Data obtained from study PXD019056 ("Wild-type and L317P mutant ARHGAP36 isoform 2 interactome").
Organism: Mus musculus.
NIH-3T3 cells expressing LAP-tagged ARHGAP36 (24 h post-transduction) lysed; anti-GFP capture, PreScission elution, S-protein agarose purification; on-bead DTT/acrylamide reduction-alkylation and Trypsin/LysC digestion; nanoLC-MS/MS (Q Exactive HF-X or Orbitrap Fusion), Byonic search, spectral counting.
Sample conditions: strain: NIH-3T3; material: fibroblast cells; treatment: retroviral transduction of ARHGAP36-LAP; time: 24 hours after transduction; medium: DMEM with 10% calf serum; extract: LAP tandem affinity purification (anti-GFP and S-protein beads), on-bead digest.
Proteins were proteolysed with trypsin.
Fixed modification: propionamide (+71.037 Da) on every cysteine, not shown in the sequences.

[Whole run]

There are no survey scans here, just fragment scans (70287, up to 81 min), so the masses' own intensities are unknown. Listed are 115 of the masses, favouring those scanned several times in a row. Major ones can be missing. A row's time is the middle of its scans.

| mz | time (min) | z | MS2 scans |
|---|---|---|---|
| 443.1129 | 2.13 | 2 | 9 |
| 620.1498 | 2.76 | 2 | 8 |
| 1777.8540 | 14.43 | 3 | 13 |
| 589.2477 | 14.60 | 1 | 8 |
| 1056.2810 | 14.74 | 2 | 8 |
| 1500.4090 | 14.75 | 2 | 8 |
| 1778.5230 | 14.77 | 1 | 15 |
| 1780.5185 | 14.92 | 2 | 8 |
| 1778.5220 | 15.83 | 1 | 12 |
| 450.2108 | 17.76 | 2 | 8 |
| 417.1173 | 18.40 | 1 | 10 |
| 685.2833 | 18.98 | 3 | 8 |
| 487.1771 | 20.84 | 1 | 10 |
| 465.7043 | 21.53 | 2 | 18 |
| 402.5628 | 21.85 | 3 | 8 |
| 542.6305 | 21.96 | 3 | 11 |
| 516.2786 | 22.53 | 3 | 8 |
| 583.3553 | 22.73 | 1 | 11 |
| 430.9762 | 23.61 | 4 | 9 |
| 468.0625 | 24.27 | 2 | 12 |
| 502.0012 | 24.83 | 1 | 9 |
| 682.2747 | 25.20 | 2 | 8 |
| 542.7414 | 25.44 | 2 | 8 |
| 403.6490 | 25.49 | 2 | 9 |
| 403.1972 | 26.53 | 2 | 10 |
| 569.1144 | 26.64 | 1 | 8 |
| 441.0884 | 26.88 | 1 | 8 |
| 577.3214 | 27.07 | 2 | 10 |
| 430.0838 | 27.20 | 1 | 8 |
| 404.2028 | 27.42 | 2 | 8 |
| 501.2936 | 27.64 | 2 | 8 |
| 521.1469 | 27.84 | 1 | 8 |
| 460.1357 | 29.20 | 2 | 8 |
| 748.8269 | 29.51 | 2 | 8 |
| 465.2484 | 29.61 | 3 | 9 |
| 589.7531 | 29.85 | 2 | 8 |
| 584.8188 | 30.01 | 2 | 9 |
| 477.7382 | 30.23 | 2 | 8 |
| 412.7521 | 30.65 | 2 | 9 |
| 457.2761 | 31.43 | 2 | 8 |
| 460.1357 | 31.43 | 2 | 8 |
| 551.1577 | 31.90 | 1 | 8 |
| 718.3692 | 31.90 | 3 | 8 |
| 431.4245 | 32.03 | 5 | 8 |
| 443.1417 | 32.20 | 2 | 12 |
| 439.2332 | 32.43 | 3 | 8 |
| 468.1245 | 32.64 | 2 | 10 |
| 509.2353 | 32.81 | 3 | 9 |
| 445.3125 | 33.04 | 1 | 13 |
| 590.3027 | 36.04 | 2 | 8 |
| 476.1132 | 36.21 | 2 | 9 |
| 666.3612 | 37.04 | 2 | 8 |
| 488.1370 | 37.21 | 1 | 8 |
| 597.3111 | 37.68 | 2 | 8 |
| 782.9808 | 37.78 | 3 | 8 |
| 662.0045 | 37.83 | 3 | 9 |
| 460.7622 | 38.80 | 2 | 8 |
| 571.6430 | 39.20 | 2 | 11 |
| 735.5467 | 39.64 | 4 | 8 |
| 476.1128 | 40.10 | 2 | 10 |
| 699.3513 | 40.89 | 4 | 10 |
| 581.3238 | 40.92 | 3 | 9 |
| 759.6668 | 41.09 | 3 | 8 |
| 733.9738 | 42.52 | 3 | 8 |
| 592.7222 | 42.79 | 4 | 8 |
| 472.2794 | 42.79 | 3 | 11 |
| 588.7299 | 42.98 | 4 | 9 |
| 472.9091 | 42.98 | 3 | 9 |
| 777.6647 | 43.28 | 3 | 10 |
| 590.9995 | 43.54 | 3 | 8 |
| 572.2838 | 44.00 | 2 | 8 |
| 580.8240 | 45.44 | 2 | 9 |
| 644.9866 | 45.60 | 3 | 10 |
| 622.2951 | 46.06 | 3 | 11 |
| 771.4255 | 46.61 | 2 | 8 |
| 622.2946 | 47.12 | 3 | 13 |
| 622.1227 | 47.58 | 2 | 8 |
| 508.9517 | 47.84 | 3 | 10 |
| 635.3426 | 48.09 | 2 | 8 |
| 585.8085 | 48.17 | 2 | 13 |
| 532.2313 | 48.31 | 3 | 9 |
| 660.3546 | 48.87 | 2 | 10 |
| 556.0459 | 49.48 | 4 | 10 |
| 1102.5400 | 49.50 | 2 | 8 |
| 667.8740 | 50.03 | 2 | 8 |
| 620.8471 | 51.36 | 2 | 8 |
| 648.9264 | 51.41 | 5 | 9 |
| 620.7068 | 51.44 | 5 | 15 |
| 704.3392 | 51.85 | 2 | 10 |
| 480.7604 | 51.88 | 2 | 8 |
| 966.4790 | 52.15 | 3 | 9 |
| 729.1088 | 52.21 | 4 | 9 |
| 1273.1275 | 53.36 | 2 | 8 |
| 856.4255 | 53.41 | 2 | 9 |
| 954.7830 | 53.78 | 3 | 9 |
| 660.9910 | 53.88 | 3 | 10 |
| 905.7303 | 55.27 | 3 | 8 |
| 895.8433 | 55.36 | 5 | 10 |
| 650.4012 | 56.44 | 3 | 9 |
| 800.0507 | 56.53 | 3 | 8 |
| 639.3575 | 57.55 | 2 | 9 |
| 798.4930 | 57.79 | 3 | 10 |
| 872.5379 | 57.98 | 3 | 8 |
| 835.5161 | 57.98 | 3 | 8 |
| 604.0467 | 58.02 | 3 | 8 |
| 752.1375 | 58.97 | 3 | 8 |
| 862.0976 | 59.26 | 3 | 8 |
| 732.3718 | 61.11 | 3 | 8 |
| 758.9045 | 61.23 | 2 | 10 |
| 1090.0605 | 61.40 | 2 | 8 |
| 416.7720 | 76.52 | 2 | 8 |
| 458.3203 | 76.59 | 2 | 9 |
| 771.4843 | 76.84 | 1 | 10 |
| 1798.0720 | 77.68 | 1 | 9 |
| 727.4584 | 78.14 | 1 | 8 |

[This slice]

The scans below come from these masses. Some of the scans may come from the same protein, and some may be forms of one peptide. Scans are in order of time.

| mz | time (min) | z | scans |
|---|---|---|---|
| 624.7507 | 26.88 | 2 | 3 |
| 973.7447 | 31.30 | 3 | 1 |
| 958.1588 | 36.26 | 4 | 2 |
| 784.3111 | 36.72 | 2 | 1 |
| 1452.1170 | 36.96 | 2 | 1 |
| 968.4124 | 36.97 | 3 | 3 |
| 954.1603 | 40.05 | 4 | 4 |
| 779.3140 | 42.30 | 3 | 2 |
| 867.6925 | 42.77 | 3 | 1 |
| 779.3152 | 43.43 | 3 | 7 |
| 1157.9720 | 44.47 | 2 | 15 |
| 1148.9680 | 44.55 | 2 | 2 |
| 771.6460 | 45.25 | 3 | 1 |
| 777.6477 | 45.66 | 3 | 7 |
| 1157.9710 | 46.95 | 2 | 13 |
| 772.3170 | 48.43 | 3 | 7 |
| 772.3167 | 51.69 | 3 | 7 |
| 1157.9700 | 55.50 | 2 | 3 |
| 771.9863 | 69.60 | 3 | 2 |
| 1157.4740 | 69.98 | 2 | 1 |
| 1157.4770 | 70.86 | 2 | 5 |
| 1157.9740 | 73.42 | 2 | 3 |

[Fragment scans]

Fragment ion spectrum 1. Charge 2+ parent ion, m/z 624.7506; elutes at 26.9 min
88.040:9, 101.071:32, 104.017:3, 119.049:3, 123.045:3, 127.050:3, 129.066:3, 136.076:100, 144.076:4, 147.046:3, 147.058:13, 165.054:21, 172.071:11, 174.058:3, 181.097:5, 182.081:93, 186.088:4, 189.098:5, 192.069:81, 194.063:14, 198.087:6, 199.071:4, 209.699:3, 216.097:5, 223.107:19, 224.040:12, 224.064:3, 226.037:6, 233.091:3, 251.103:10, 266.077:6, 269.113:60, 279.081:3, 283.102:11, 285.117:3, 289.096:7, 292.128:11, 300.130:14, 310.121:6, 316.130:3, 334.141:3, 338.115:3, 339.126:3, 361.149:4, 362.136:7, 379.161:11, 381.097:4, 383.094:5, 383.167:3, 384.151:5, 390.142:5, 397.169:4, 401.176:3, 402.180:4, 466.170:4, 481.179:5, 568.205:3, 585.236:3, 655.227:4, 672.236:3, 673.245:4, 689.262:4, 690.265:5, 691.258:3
Top hit: NGQTNCYQSY
ID confidence: secure
Protein: Ribonuclease pancreatic (RNASE1, P61823, Bos taurus), a common contaminant
Peak assignments:
Q immonium 101.07
Y immonium 136.08
a2 144.08
b2 172.07
y1 182.08
int(GQ) 186.09
int(TN-H2O) 198.09
int(TN) 216.10
y2-H2O 251.10
y2 269.11
b3-NH3 283.10
int(NC) 289.10
int(YQ) 292.13
b3 300.13
int(CY-CO) 310.12
int(CY) 338.12
y3-H2O 379.16
b4-H2O 383.17
b4-NH3 384.15
int(TNC) 390.14
y3 397.17
b4 401.18
b6-NH3 672.24
b6 689.26

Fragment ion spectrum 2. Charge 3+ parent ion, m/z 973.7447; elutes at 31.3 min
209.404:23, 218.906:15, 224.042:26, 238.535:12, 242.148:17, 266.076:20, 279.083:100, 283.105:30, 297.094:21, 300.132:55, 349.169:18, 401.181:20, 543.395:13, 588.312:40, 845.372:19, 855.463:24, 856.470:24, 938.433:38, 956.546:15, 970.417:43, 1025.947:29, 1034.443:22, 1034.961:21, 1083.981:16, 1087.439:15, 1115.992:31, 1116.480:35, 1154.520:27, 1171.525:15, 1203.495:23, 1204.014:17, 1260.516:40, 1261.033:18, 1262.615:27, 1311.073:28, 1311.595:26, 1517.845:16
Top hit: NGQTNCYQSYSTM[Oxidation]SITDCRETGSSK
ID confidence: probable
Protein: Ribonuclease pancreatic (RNASE1, P61823, Bos taurus), a common contaminant
Peak assignments:
b3-NH3 283.11
b3 300.13
b4 401.18
y15 2+ 845.37
y8 938.43
y17 2+ 970.42
y18-NH3 2+ 1025.95
y18 2+ 1034.44
y19-CH4SO 2+ 1083.98
y19 2+ 1115.99
y10 1154.52

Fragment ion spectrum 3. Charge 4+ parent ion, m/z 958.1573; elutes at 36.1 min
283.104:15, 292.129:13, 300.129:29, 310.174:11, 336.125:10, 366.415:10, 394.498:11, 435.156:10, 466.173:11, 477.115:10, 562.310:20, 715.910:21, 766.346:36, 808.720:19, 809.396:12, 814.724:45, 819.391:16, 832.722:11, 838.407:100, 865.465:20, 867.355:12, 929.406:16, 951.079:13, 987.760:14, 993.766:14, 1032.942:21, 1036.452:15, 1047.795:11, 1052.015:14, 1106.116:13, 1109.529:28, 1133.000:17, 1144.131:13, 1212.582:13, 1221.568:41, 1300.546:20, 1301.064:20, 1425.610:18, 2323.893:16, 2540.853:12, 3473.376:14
Relative to scan 2, the neutral mass is about 910.39 Da heavier. Recurring here: scan 2's b3. Shifted by that mass, divided by the ion's charge: that scan's y15 2+ to 1300.55 (y22 2+ here), y17 2+ to 1425.61 (y24 2+ here).
Top hit: NGQTNCYQSYSTM[Oxidation]SITDCRETGSSKYPNCAYK
ID confidence: probable
Protein: Ribonuclease pancreatic (RNASE1, P61823, Bos taurus), a common contaminant
Peak assignments:
b3-NH3 283.10
b3 300.13
y2 310.17
int(CYQ) 466.17
y6 766.35
y7 929.41
y17 2+ 1032.94
y26 3+ 1047.80
y19 2+ 1133.00
y22 2+ 1300.55
y24 2+ 1425.61

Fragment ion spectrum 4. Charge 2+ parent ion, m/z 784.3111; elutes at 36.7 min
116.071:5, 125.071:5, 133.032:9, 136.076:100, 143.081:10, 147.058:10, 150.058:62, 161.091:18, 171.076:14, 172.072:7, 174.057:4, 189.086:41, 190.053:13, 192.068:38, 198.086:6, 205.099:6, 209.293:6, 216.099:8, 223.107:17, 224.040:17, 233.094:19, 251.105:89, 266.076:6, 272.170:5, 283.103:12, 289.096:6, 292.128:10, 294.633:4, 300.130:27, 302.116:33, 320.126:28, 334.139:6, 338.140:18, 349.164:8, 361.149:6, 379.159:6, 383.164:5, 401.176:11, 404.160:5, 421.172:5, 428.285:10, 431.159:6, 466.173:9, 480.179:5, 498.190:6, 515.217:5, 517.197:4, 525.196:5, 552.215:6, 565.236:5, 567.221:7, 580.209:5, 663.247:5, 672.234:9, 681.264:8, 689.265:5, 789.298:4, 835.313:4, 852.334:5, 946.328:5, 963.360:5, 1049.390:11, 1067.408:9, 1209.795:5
Compared with scan 1, this peptide measures about 319.12 Da heavier. Shared peaks include scan 1's b2, b3, b4 and b6.
Top hit: NGQTNCYQSYSTM
ID confidence: secure
Protein: Ribonuclease pancreatic (RNASE1, P61823, Bos taurus), a common contaminant
Peak assignments:
Y immonium 136.08
y1 150.06
int(ST-CO) 161.09
int(ST-H2O) 171.08
b2 172.07
int(ST) 189.09
int(TN-H2O) 198.09
int(TN) 216.10
y2-H2O 233.09
y2 251.11
b3-NH3 283.10
int(NC) 289.10
int(YQ) 292.13
b3 300.13
y3-H2O 320.13
y3 338.14
int(YQS-H2O) 361.15
int(YQS) 379.16
b4-H2O 383.16
b4 401.18
int(CYQ) 466.17
b5-NH3 498.19
b5 515.22
b6-NH3 672.23
b6 689.27
b7-NH3 835.31
b7 852.33
b8-NH3 963.36
b9-H2O 1049.39
b9 1067.41

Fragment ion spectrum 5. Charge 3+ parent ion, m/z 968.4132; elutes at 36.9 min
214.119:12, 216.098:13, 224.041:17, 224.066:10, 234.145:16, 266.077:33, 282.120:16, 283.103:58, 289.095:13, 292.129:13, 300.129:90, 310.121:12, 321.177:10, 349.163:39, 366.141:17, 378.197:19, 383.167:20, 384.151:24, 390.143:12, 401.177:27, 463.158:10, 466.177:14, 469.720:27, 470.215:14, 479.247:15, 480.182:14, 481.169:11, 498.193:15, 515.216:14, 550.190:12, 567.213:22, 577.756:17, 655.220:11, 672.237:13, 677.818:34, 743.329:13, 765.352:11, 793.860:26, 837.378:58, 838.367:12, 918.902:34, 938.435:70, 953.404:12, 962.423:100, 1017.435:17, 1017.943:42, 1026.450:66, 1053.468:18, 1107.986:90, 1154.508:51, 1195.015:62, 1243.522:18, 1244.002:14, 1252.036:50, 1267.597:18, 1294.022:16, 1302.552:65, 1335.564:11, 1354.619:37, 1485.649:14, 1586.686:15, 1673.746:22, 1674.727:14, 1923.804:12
Relative to scan 2, this peptide measures about 15.99 Da lighter. The peaks in common include scan 2's b3, b4, y8 and y10. Shifted by that mass, divided by the ion's charge: that scan's y15 2+ to 837.38, y17 2+ to 962.42, y18 2+ to 1026.45, y19 2+ to 1107.99.
Top hit: NGQTNCYQSYSTMSITDCRETGSSK
ID confidence: secure
Protein: Ribonuclease pancreatic (RNASE1, P61823, Bos taurus), a common contaminant
Peak assignments:
int(TN) 216.10
y2 234.15
b3-H2O 282.12
b3-NH3 283.10
int(NC) 289.10
int(YQ) 292.13
b3 300.13
y3 321.18
y4 378.20
b4-H2O 383.17
b4-NH3 384.15
int(TNC) 390.14
b4 401.18
int(CYQ) 466.18
y8 2+ 469.72
y5 479.25
b5-NH3 498.19
b5 515.22
y10 2+ 577.76
b6-NH3 672.24
y12 2+ 677.82
y13 2+ 743.33
y14 2+ 793.86
y15 2+ 837.38
y16 2+ 918.90
y8 938.44
y17-H2O 2+ 953.40
y17 2+ 962.42
y18-H2O 2+ 1017.44
y18-NH3 2+ 1017.94
y18 2+ 1026.45
y9 1053.47
y19 2+ 1107.99
y10 1154.51
y20 2+ 1195.02
y21-NH3 2+ 1243.52
y21 2+ 1252.04
y11 1267.60
y22-NH3 2+ 1294.02
y22 2+ 1302.55
b23 2+ 1335.56
y12 1354.62
y13 1485.65
y14 1586.69
y15 1673.75
y17 1923.80

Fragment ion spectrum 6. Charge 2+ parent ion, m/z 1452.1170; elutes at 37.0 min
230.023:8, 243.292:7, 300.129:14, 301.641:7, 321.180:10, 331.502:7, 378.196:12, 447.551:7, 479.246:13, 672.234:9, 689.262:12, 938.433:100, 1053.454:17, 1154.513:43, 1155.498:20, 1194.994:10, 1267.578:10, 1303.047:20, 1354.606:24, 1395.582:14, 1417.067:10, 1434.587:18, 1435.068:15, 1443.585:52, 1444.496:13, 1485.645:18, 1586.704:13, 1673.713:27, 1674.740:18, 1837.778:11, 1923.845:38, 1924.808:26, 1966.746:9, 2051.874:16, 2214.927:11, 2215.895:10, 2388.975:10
The same neutral mass as scan 5, in a different charge state and at about the same time. Shared peaks include scan 5's y10, y11, y12, y13, y14, y15, y17 and y20 2+.
Top hit: NGQTNCYQSYSTMSITDCRETGSSK
ID confidence: secure
Protein: Ribonuclease pancreatic (RNASE1, P61823, Bos taurus), a common contaminant
Peak assignments:
b3 300.13
y3 321.18
y4 378.20
y5 479.25
b6-NH3 672.23
b6 689.26
y8 938.43
y9 1053.45
y10 1154.51
y20 2+ 1194.99
y11 1267.58
y12 1354.61
precursor-NH3 2+ 1443.59
y13 1485.65
y14 1586.70
y15 1673.71
y17 1923.85
y18 2051.87
y19 2214.93
y20 2388.98

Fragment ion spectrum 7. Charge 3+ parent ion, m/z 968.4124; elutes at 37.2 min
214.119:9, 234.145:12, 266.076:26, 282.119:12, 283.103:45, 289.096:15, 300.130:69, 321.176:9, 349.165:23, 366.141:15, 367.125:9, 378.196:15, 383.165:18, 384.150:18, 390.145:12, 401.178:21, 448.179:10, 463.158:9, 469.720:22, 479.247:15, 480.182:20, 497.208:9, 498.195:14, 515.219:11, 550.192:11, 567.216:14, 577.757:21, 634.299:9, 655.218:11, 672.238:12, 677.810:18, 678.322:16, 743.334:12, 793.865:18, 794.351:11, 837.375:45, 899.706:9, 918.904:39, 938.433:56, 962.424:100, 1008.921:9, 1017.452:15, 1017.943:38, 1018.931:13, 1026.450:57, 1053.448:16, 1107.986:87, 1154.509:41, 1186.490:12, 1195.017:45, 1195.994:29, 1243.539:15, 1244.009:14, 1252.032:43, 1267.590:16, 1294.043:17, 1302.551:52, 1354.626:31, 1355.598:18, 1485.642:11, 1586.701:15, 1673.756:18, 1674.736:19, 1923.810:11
The same precursor as scan 5 and at about the same time. Recurring here: that scan's y16 2+, y17, y17 2+, y18 2+, y19 2+, y20 2+, y21 2+ and y22 2+.
Top hit: NGQTNCYQSYSTMSITDCRETGSSK
ID confidence: secure
Protein: Ribonuclease pancreatic (RNASE1, P61823, Bos taurus), a common contaminant
Peak assignments:
y2 234.15
b3-H2O 282.12
b3-NH3 283.10
int(NC) 289.10
b3 300.13
y3 321.18
y4 378.20
b4-H2O 383.17
b4-NH3 384.15
int(TNC) 390.15
b4 401.18
y8 2+ 469.72
y5 479.25
b5-H2O 497.21
b5-NH3 498.20
b5 515.22
y10 2+ 577.76
y11 2+ 634.30
b6-NH3 672.24
y12 2+ 677.81
y13 2+ 743.33
y14 2+ 793.87
y15 2+ 837.38
y16 2+ 918.90
y8 938.43
y17 2+ 962.42
y18-H2O 2+ 1017.45
y18-NH3 2+ 1017.94
y18 2+ 1026.45
y9 1053.45
y19 2+ 1107.99
y10 1154.51
y20-NH3 2+ 1186.49
y20 2+ 1195.02
y21 2+ 1252.03
y11 1267.59
y22-NH3 2+ 1294.04
y22 2+ 1302.55
y12 1354.63
y13 1485.64
y14 1586.70
y15 1673.76
y17 1923.81

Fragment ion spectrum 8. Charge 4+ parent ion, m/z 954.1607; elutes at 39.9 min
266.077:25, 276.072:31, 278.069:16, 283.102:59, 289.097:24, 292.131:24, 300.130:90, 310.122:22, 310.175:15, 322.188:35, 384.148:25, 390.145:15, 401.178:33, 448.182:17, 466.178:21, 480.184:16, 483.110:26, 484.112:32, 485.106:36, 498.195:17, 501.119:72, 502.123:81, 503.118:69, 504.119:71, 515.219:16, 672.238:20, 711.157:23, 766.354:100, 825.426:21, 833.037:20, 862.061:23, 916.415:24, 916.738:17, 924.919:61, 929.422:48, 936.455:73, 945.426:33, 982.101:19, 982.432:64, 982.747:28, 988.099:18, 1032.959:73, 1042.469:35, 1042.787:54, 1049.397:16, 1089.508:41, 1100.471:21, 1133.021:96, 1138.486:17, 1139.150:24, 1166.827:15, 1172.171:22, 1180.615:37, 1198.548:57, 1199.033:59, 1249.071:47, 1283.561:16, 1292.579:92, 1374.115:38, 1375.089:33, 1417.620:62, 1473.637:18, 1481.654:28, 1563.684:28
Against scan 3, the neutral mass is about 15.99 Da lighter. Shared peaks include scan 3's b3, y2, y6, y7, y17 2+ and y19 2+. Moved by the same mass, divided by the ion's charge: that scan's y22 2+ to 1292.58, y24 2+ to 1417.62, y26 3+ to 1042.47.
Top hit: NGQTNCYQSYSTMSITDCRETGSSKYPNCAYK
ID confidence: secure
Protein: Ribonuclease pancreatic (RNASE1, P61823, Bos taurus), a common contaminant
Peak assignments:
b3-NH3 283.10
int(NC) 289.10
int(YQ) 292.13
b3 300.13
y2 310.18
b4-NH3 384.15
int(TNC) 390.15
b4 401.18
int(CYQ) 466.18
b5-NH3 498.20
b5 515.22
b6-NH3 672.24
y6 766.35
y21 3+ 833.04
y22 3+ 862.06
y23 3+ 916.42
y15 2+ 924.92
y7 929.42
y24 3+ 945.43
y16 2+ 982.43
y25 3+ 988.10
y17 2+ 1032.96
y26 3+ 1042.47
b9-H2O 1049.40
y18 2+ 1089.51
y27 3+ 1100.47
y19 2+ 1133.02
y28 3+ 1138.49
y29 3+ 1172.17
y20 2+ 1198.55
y21 2+ 1249.07
y22-H2O 2+ 1283.56
y22 2+ 1292.58
y23 2+ 1374.12
y24 2+ 1417.62
y25 2+ 1481.65

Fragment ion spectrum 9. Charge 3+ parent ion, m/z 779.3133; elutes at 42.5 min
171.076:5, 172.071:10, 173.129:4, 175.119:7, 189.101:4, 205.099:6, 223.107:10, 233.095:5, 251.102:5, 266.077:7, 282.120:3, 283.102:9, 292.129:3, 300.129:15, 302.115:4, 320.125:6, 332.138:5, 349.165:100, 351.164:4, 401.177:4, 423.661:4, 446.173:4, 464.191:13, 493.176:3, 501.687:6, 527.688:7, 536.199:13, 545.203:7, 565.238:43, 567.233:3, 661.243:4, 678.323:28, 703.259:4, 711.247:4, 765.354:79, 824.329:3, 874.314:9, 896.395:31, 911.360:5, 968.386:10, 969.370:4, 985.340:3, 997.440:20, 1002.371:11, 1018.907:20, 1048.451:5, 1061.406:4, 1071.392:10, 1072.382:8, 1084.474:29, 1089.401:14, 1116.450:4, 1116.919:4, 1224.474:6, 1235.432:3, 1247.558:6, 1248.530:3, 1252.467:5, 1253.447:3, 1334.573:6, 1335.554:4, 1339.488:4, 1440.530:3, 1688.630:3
Top hit: none found

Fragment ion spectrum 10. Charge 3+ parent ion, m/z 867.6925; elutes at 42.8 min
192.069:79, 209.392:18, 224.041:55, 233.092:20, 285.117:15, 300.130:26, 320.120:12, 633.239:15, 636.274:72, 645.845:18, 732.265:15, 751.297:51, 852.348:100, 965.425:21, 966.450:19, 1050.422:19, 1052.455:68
Against scan 7, the neutral mass is about 302.16 Da lighter. Recurring here: scan 7's b3. Shifted by that mass: that scan's y8 to 636.27 (y5 here), y9 to 751.30 (y6 here), y10 to 852.35 (y7 here), y11 to 965.43 (y8 here), y12 to 1052.46 (y9 here).
Top hit: NGQTNCYQSYSTMSITDCRETG
ID confidence: probable
Protein: Ribonuclease pancreatic (RNASE1, P61823, Bos taurus), a common contaminant
Peak assignments:
int(TM) 233.09
b3 300.13
y5 636.27
y6 751.30
y7 852.35
y8 965.43
y9 1052.46

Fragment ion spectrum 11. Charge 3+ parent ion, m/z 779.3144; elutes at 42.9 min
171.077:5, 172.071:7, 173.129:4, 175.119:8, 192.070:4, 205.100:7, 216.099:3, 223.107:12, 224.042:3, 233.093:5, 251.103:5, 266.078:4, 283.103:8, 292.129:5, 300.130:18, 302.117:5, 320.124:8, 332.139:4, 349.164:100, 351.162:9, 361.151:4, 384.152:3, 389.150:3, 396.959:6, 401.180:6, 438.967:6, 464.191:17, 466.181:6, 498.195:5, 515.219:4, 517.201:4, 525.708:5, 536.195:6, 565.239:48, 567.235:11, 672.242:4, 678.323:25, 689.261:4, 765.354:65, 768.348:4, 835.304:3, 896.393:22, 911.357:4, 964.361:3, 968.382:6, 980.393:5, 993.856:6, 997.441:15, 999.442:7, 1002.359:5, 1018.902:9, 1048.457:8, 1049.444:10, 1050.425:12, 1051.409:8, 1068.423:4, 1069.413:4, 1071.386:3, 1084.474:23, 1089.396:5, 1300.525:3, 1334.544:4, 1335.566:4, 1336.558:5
Top hit: no peptide assigned

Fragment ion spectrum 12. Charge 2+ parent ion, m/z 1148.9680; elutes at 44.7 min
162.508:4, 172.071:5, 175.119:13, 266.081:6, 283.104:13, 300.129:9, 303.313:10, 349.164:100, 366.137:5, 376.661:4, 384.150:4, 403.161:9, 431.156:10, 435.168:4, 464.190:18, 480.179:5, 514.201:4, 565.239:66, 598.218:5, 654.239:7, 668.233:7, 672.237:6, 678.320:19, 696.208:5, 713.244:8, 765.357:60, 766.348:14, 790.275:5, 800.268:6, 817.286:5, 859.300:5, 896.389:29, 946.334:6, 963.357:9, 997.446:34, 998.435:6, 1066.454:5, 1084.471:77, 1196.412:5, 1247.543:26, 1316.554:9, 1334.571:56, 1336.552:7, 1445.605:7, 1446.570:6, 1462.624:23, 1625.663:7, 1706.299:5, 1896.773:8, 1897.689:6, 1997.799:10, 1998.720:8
Top hit: NGQ[Ammonia-loss]TNCYQSYSTMSITDCR
ID confidence: outside chance
Other contenders: NGQTN[Ammonia-loss]CYQSYSTMSITDCR (outside chance); N[Ammonia-loss]GQTNCYQSYSTMSITDCR (outside chance)
Protein: Ribonuclease pancreatic (RNASE1, P61823, Bos taurus), a common contaminant, if the peptide is right
Peak assignments under the best match:
b2 172.07
y1 175.12
b3-NH3 266.08
b3 283.10
y2 349.16
b4-H2O 366.14
b4 384.15
y3 464.19
b5-H2O 480.18
y4 565.24
b6 672.24
y5 678.32
y6 765.36
b7-H2O 817.29
y7 896.39
b8-NH3 946.33
b8 963.36
y8 997.45
y9-H2O 1066.45
y9 1084.47
b10-NH3 1196.41
y10 1247.54
y11-H2O 1316.55
y11 1334.57
y12-NH3 1445.61
y12 1462.62
y13 1625.66
y15-NH3 1896.77
y16-NH3 1997.80

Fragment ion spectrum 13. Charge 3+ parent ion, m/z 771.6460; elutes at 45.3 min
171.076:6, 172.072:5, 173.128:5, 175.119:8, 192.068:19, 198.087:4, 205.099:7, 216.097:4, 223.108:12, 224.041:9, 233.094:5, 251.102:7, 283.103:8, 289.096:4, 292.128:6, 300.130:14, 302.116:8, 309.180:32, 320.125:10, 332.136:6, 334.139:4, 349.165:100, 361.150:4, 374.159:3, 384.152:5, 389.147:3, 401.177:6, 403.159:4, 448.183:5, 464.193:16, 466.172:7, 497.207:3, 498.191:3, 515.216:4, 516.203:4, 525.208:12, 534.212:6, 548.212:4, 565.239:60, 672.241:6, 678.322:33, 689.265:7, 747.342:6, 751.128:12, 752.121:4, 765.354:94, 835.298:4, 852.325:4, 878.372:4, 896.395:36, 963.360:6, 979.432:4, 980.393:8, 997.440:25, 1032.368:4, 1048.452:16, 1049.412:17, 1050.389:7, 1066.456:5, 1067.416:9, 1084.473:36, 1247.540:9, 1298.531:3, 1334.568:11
Top hit: none found

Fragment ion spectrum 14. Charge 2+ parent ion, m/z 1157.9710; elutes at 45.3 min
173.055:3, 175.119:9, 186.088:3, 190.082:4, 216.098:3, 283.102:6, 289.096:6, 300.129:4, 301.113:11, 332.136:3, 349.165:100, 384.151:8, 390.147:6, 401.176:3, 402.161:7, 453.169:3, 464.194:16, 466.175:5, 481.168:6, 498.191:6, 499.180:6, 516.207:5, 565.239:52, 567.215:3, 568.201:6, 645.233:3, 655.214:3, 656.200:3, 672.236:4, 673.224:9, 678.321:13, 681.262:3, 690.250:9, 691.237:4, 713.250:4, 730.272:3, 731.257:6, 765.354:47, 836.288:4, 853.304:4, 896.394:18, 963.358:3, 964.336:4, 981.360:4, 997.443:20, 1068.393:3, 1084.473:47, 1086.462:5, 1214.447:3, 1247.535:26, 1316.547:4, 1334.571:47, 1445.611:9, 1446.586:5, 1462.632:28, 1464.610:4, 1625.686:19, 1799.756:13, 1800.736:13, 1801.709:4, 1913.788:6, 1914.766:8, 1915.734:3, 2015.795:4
Top hit: N[Deamidated]GQTNCYQSYSTMSITDCR
ID confidence: probable
Protein: Ribonuclease pancreatic (RNASE1, P61823, Bos taurus), a common contaminant
Peak assignments:
b2 173.06
y1 175.12
int(GQ) 186.09
int(TN) 216.10
b3-H2O 283.10
int(NC) 289.10
b3 301.11
y2-NH3 332.14
y2 349.17
b4-H2O 384.15
int(TNC) 390.15
int(GQTN) 401.18
b4 402.16
y3 464.19
int(CYQ) 466.18
b5-H2O 498.19
b5-NH3 499.18
b5 516.21
y4 565.24
b6-H2O 672.24
b6-NH3 673.22
y5 678.32
b6 690.25
y6 765.35
b7-NH3 836.29
b7 853.30
y7 896.39
b8-H2O 963.36
b8-NH3 964.34
b8 981.36
y8 997.44
b9 1068.39
y9 1084.47
b10-NH3 1214.45
y10 1247.54
y11-H2O 1316.55
y11 1334.57
y12-NH3 1445.61
y12 1462.63
y13 1625.69
y15 1913.79

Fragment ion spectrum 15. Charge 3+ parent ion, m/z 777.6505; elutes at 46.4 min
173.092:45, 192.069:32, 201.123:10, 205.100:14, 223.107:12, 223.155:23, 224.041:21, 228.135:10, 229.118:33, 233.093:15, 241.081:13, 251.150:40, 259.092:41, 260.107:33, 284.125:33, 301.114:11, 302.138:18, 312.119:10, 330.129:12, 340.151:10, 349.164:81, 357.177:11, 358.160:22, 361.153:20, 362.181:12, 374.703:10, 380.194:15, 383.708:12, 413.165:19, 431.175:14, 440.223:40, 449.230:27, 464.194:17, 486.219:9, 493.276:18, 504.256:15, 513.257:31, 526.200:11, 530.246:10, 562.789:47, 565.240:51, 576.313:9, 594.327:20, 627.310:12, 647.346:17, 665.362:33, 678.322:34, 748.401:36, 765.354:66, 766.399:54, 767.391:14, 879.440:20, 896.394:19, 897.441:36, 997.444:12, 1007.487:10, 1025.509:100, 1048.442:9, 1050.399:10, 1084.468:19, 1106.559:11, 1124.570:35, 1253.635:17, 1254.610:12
Relative to scan 14, this peptide measures about 16.00 Da heavier. Recurring here: scan 14's b3, y2, y3, y4, y5 and y6.
Top hit: N[Deamidated]GQTNCYQSYSTM[Oxidation]SITDCR
ID confidence: favoured
Other contenders: NGQ[Deamidated]TNCYQSYSTM[Oxidation]SITDCR (outside chance)
Protein: Ribonuclease pancreatic (RNASE1, P61823, Bos taurus), a common contaminant
Peak assignments under the best match:
b3 301.11
y2 349.16
y3 464.19
y4 565.24
y5 678.32
y6 765.35
b9-H2O 1050.40

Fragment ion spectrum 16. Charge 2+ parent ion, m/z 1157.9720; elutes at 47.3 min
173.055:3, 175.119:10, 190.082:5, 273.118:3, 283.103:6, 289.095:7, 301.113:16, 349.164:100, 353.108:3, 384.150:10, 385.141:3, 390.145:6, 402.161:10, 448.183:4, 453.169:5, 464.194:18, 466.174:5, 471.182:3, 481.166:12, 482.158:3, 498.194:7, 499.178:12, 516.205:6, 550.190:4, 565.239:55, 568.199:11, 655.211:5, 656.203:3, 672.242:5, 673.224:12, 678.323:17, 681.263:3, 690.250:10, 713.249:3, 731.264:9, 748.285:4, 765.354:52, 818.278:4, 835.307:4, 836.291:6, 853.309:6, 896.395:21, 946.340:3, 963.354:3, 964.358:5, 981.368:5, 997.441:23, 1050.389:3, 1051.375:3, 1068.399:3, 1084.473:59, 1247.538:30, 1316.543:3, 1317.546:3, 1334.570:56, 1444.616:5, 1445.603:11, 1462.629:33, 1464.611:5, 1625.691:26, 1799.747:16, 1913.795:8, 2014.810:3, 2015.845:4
Same precursor as scan 14, but 2 min later. The peaks in common include that scan's y7, y8, y9, y10, y11, y12, y13 and y15.
Top hit: N[Deamidated]GQTNCYQSYSTMSITDCR
ID confidence: probable
Protein: Ribonuclease pancreatic (RNASE1, P61823, Bos taurus), a common contaminant
Peak assignments:
b2 173.06
y1 175.12
a3 273.12
b3-H2O 283.10
int(NC) 289.10
b3 301.11
y2 349.16
b4-H2O 384.15
int(TNC) 390.15
b4 402.16
y3 464.19
int(CYQ) 466.17
b5-H2O 498.19
b5-NH3 499.18
b5 516.21
y4 565.24
b6-H2O 672.24
b6-NH3 673.22
y5 678.32
b6 690.25
y6 765.35
b7-H2O 835.31
b7-NH3 836.29
b7 853.31
y7 896.40
b8-H2O 963.35
b8 981.37
y8 997.44
b9-H2O 1050.39
b9-NH3 1051.38
b9 1068.40
y9 1084.47
y10 1247.54
y11-NH3 1317.55
y11 1334.57
y12-H2O 1444.62
y12-NH3 1445.60
y12 1462.63
y13 1625.69
y14 1799.75
y15 1913.80
y16 2014.81

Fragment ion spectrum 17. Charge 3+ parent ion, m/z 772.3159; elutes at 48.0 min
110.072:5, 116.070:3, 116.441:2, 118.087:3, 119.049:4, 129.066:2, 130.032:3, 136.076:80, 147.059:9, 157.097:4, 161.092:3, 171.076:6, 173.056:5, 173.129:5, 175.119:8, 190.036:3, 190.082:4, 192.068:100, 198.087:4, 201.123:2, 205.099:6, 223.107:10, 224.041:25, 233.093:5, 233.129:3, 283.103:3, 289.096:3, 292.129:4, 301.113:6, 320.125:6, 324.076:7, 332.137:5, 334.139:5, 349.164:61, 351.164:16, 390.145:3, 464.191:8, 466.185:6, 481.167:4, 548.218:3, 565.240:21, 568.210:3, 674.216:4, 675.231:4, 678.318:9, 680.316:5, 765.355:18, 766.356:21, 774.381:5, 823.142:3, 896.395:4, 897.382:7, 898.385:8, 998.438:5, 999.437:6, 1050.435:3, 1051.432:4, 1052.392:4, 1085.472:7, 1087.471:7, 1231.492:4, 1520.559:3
Same neutral mass as scan 14, at another charge, but 3 min later. Shared peaks include that scan's b3, y1, y2, y3, y4, y5, y6 and y7.
Top hit: N[Deamidated]GQTNCYQSYSTMSITDCR
ID confidence: probable
Protein: Ribonuclease pancreatic (RNASE1, P61823, Bos taurus), a common contaminant
Peak assignments:
Y immonium 136.08
b2 173.06
y1 175.12
b3-H2O 283.10
b3 301.11
int(STM) 320.13
y2-NH3 332.14
y2 349.16
int(TNC) 390.15
y3 464.19
y4-NH3 548.22
y4 565.24
y5 678.32
y6 765.36
y7 896.40

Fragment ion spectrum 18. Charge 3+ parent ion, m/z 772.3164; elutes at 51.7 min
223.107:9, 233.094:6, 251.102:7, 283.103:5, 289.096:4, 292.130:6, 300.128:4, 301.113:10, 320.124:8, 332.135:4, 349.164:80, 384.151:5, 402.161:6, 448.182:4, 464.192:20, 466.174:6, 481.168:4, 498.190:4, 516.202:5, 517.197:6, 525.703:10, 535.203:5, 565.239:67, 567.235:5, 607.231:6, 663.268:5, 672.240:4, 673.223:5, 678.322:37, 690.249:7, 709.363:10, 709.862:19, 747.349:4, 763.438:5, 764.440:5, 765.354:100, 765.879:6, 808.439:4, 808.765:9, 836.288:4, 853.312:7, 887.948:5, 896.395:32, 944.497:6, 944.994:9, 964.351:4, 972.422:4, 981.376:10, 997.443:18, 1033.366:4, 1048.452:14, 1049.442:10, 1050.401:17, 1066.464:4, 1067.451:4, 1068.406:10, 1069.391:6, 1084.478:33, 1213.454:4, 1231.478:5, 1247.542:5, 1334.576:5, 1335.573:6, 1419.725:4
The same neutral mass as scan 14, in a different charge state, but 6 min later. Recurring here: that scan's y4, y5, y6, y7, y8, y9, y10 and y11.
Top hit: N[Deamidated]GQTNCYQSYSTMSITDCR
ID confidence: probable
Other contenders: NGQ[Deamidated]TNCYQSYSTMSITDCR (outside chance)
Protein: Ribonuclease pancreatic (RNASE1, P61823, Bos taurus), a common contaminant
Peak assignments under the best match:
int(SY-CO) 223.11
int(TM) 233.09
int(SY) 251.10
b3-H2O 283.10
int(NC) 289.10
int(YQ) 292.13
b3 301.11
y2-NH3 332.14
y2 349.16
b4-H2O 384.15
b4 402.16
y3 464.19
int(CYQ) 466.17
b5-H2O 498.19
b5 516.20
y4 565.24
b6-H2O 672.24
b6-NH3 673.22
y5 678.32
b6 690.25
y6-H2O 747.35
y6 765.35
b7-NH3 836.29
b7 853.31
y7 896.40
b8-NH3 964.35
b8 981.38
y8 997.44
b9-H2O 1050.40
y9-H2O 1066.46
y9-NH3 1067.45
b9 1068.41
y9 1084.48
b10-H2O 1213.45
b10 1231.48
y10 1247.54
y11 1334.58
y11 isotope 1335.57

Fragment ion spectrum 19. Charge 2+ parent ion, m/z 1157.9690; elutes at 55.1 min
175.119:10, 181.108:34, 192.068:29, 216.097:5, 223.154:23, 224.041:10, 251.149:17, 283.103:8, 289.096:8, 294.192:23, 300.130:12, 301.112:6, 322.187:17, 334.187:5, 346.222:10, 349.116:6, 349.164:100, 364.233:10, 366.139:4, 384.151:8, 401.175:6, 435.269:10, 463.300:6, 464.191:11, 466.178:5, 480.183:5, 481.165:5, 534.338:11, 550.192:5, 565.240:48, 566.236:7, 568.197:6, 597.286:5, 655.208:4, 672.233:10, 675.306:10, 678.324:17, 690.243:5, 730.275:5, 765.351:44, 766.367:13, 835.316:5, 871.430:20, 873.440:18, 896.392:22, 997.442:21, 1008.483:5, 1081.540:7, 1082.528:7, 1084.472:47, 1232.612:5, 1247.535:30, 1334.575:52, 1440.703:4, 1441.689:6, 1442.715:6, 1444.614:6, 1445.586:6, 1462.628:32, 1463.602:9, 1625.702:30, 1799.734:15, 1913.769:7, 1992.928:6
The same neutral mass as scan 17, in a different charge state, but 7 min later. Recurring here: scan 17's b3, y1, y2, y3, y4, y5, y6 and y7.
Top hit: N[Deamidated]GQTNCYQSYSTMSITDCR
ID confidence: uncertain
Other contenders: NGQTN[Deamidated]CYQSYSTMSITDCR (outside chance); NGQTNCYQSYSTMSITDCR isolated at M+1 (outside chance)
Protein: Ribonuclease pancreatic (RNASE1, P61823, Bos taurus), a common contaminant
Peak assignments under the best match:
y1 175.12
int(TN) 216.10
b3-H2O 283.10
int(NC) 289.10
b3 301.11
y2 349.16
b4-H2O 384.15
int(GQTN) 401.18
y3 464.19
int(CYQ) 466.18
y4 565.24
b6-H2O 672.23
y5 678.32
b6 690.24
y6 765.35
b7-H2O 835.32
y7 896.39
y8 997.44
y9 1084.47
y10 1247.54
y11 1334.58
y12-H2O 1444.61
y12-NH3 1445.59
y12 1462.63
y13 1625.70
y14 1799.73
y15 1913.77

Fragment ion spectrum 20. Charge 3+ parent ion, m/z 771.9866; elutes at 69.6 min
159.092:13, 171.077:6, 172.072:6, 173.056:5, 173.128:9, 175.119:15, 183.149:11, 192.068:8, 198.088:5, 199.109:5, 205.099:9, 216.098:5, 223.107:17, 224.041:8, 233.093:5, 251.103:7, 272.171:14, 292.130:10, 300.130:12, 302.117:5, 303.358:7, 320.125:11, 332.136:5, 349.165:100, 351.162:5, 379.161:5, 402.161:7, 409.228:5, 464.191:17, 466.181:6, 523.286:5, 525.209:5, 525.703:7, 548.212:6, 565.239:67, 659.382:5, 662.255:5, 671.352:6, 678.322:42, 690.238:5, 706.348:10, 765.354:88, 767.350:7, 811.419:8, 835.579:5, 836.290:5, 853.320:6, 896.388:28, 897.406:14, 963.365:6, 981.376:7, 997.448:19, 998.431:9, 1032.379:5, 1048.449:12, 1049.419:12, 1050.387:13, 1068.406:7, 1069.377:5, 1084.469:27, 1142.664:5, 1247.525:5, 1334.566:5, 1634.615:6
Relative to scan 17, the neutral mass is about 0.99 Da lighter. The peaks in common include that scan's y1, y2, y3, y4, y5, y6 and y7. Shifted by that mass: that scan's b2 to 172.07, b3 to 300.13.
Top hit: NGQTNCYQSYSTMSITDCR
ID confidence: secure
Protein: Ribonuclease pancreatic (RNASE1, P61823, Bos taurus), a common contaminant
Peak assignments:
b2 172.07
y1 175.12
int(TN-H2O) 198.09
int(TM-CO) 205.10
int(TN) 216.10
int(SY-CO) 223.11
int(TM) 233.09
int(SY) 251.10
int(YQ) 292.13
b3 300.13
int(STM-H2O) 302.12
int(STM) 320.13
y2-NH3 332.14
y2 349.17
int(YQS) 379.16
y3 464.19
y4-NH3 548.21
y4 565.24
y5 678.32
y6 765.35
y7 896.39
b8-NH3 963.37
y8 997.45
b9-H2O 1049.42
b9-NH3 1050.39
y9 1084.47
y10 1247.53
y11 1334.57

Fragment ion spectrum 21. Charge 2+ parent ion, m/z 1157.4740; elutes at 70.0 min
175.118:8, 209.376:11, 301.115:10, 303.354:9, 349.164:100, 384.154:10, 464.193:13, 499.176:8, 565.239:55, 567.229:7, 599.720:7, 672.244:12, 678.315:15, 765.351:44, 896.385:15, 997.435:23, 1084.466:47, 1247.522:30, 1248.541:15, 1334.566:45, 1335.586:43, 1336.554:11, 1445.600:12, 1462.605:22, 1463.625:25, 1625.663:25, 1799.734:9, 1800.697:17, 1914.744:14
The same neutral mass as scan 20, at another charge and at about the same time. Recurring here: that scan's y4, y5, y6, y7, y8, y9, y10 and y11.
Top hit: NGQTNCYQSYSTMSITDCR
ID confidence: secure
Protein: Ribonuclease pancreatic (RNASE1, P61823, Bos taurus), a common contaminant
Peak assignments:
y1 175.12
y2 349.16
b4-NH3 384.15
y3 464.19
y4 565.24
b6-NH3 672.24
y5 678.32
y6 765.35
y7 896.39
y8 997.44
y9 1084.47
y10 1247.52
y11 1334.57
y12-NH3 1445.60
y12 1462.61
y13 1625.66
y14 1799.73

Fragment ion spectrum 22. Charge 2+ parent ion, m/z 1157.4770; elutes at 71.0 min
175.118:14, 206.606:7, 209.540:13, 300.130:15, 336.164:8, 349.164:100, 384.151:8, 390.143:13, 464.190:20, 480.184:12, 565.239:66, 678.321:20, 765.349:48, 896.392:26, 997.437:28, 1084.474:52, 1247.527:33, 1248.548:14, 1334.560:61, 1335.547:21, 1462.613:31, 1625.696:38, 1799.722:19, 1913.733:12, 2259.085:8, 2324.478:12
Same neutral mass as scan 20, in a different charge state. Shared peaks include scan 20's y4, y5, y6, y7, y8, y9, y10 and y11.
Top hit: NGQTNCYQSYSTMSITDCR
ID confidence: secure
Protein: Ribonuclease pancreatic (RNASE1, P61823, Bos taurus), a common contaminant
Peak assignments:
y1 175.12
b3 300.13
y2 349.16
b4-NH3 384.15
int(TNC) 390.14
y3 464.19
y4 565.24
y5 678.32
y6 765.35
y7 896.39
y8 997.44
y9 1084.47
y10 1247.53
y11 1334.56
y12 1462.61
y13 1625.70
y14 1799.72

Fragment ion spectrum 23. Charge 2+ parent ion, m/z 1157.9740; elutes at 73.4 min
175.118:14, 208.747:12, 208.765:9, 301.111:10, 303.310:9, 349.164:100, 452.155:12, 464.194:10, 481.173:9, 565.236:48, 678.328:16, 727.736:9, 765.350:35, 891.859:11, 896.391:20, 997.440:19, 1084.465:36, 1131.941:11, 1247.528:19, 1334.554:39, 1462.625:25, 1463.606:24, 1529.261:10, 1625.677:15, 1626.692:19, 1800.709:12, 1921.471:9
Same precursor as scan 16, but 26 min later. The peaks in common include scan 16's y6, y7, y8, y9, y10, y11, y12 and y13.
Top hit: N[Deamidated]GQTNCYQSYSTMSITDCR
ID confidence: probable
Other contenders: NGQ[Deamidated]TNCYQSYSTMSITDCR (outside chance)
Protein: Ribonuclease pancreatic (RNASE1, P61823, Bos taurus), a common contaminant
Peak assignments under the best match:
y1 175.12
b3 301.11
y2 349.16
int(NCY) 452.16
y3 464.19
y4 565.24
y5 678.33
y6 765.35
y14-NH3 2+ 891.86
y7 896.39
y8 997.44
y9 1084.47
y10 1247.53
y11 1334.55
y12 1462.63
y13 1625.68
y13 isotope 1626.69

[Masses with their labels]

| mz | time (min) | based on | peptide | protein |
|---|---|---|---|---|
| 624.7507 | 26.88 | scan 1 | NGQTNCYQSY | RNASE1 of Bos taurus, a contaminant |
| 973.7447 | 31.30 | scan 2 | NGQTNCYQSYSTM[Oxidation]SITDCRETGSSK | RNASE1 of Bos taurus, a contaminant |
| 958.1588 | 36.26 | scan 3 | NGQTNCYQSYSTM[Oxidation]SITDCRETGSSKYPNCAYK | RNASE1 of Bos taurus, a contaminant |
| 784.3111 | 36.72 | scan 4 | NGQTNCYQSYSTM | RNASE1 of Bos taurus, a contaminant |
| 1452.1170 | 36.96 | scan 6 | NGQTNCYQSYSTMSITDCRETGSSK | RNASE1 of Bos taurus, a contaminant |
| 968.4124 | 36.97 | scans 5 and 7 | NGQTNCYQSYSTMSITDCRETGSSK | RNASE1 of Bos taurus, a contaminant |
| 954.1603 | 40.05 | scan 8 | NGQTNCYQSYSTMSITDCRETGSSKYPNCAYK | RNASE1 of Bos taurus, a contaminant |
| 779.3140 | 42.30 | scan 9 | unlabelled | - |
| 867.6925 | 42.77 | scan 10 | NGQTNCYQSYSTMSITDCRETG | RNASE1 of Bos taurus, a contaminant |
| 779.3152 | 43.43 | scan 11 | unlabelled | - |
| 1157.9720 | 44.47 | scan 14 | N[Deamidated]GQTNCYQSYSTMSITDCR | RNASE1 of Bos taurus, a contaminant |
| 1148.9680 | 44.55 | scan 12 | NGQ[Ammonia-loss]TNCYQSYSTMSITDCR (only a guess) | RNASE1 of Bos taurus, a contaminant, if the peptide is right |
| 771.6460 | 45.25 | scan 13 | unlabelled | - |
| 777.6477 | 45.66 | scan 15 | N[Deamidated]GQTNCYQSYSTM[Oxidation]SITDCR (site uncertain) | RNASE1 of Bos taurus, a contaminant |
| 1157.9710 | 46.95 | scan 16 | N[Deamidated]GQTNCYQSYSTMSITDCR | RNASE1 of Bos taurus, a contaminant |
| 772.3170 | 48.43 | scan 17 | N[Deamidated]GQTNCYQSYSTMSITDCR | RNASE1 of Bos taurus, a contaminant |
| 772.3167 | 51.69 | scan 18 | N[Deamidated]GQTNCYQSYSTMSITDCR (site uncertain) | RNASE1 of Bos taurus, a contaminant |
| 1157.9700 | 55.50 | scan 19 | N[Deamidated]GQTNCYQSYSTMSITDCR (modification uncertain) | RNASE1 of Bos taurus, a contaminant |
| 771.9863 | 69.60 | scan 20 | NGQTNCYQSYSTMSITDCR | RNASE1 of Bos taurus, a contaminant |
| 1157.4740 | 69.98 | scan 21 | NGQTNCYQSYSTMSITDCR | RNASE1 of Bos taurus, a contaminant |
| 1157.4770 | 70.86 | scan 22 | NGQTNCYQSYSTMSITDCR | RNASE1 of Bos taurus, a contaminant |
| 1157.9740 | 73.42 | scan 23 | N[Deamidated]GQTNCYQSYSTMSITDCR (site uncertain) | RNASE1 of Bos taurus, a contaminant |

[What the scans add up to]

- Scans 1, 2, 3, 4, 5, 6, 7, 8, 10, 14, 15, 16, 17, 18, 19, 20, 21, 22 and 23: 6 peptides of Ribonuclease pancreatic (RNASE1, P61823, Bos taurus), a common contaminant. These scans cover residues 93-124 of its 150 residues. Scan 12 may belong here too.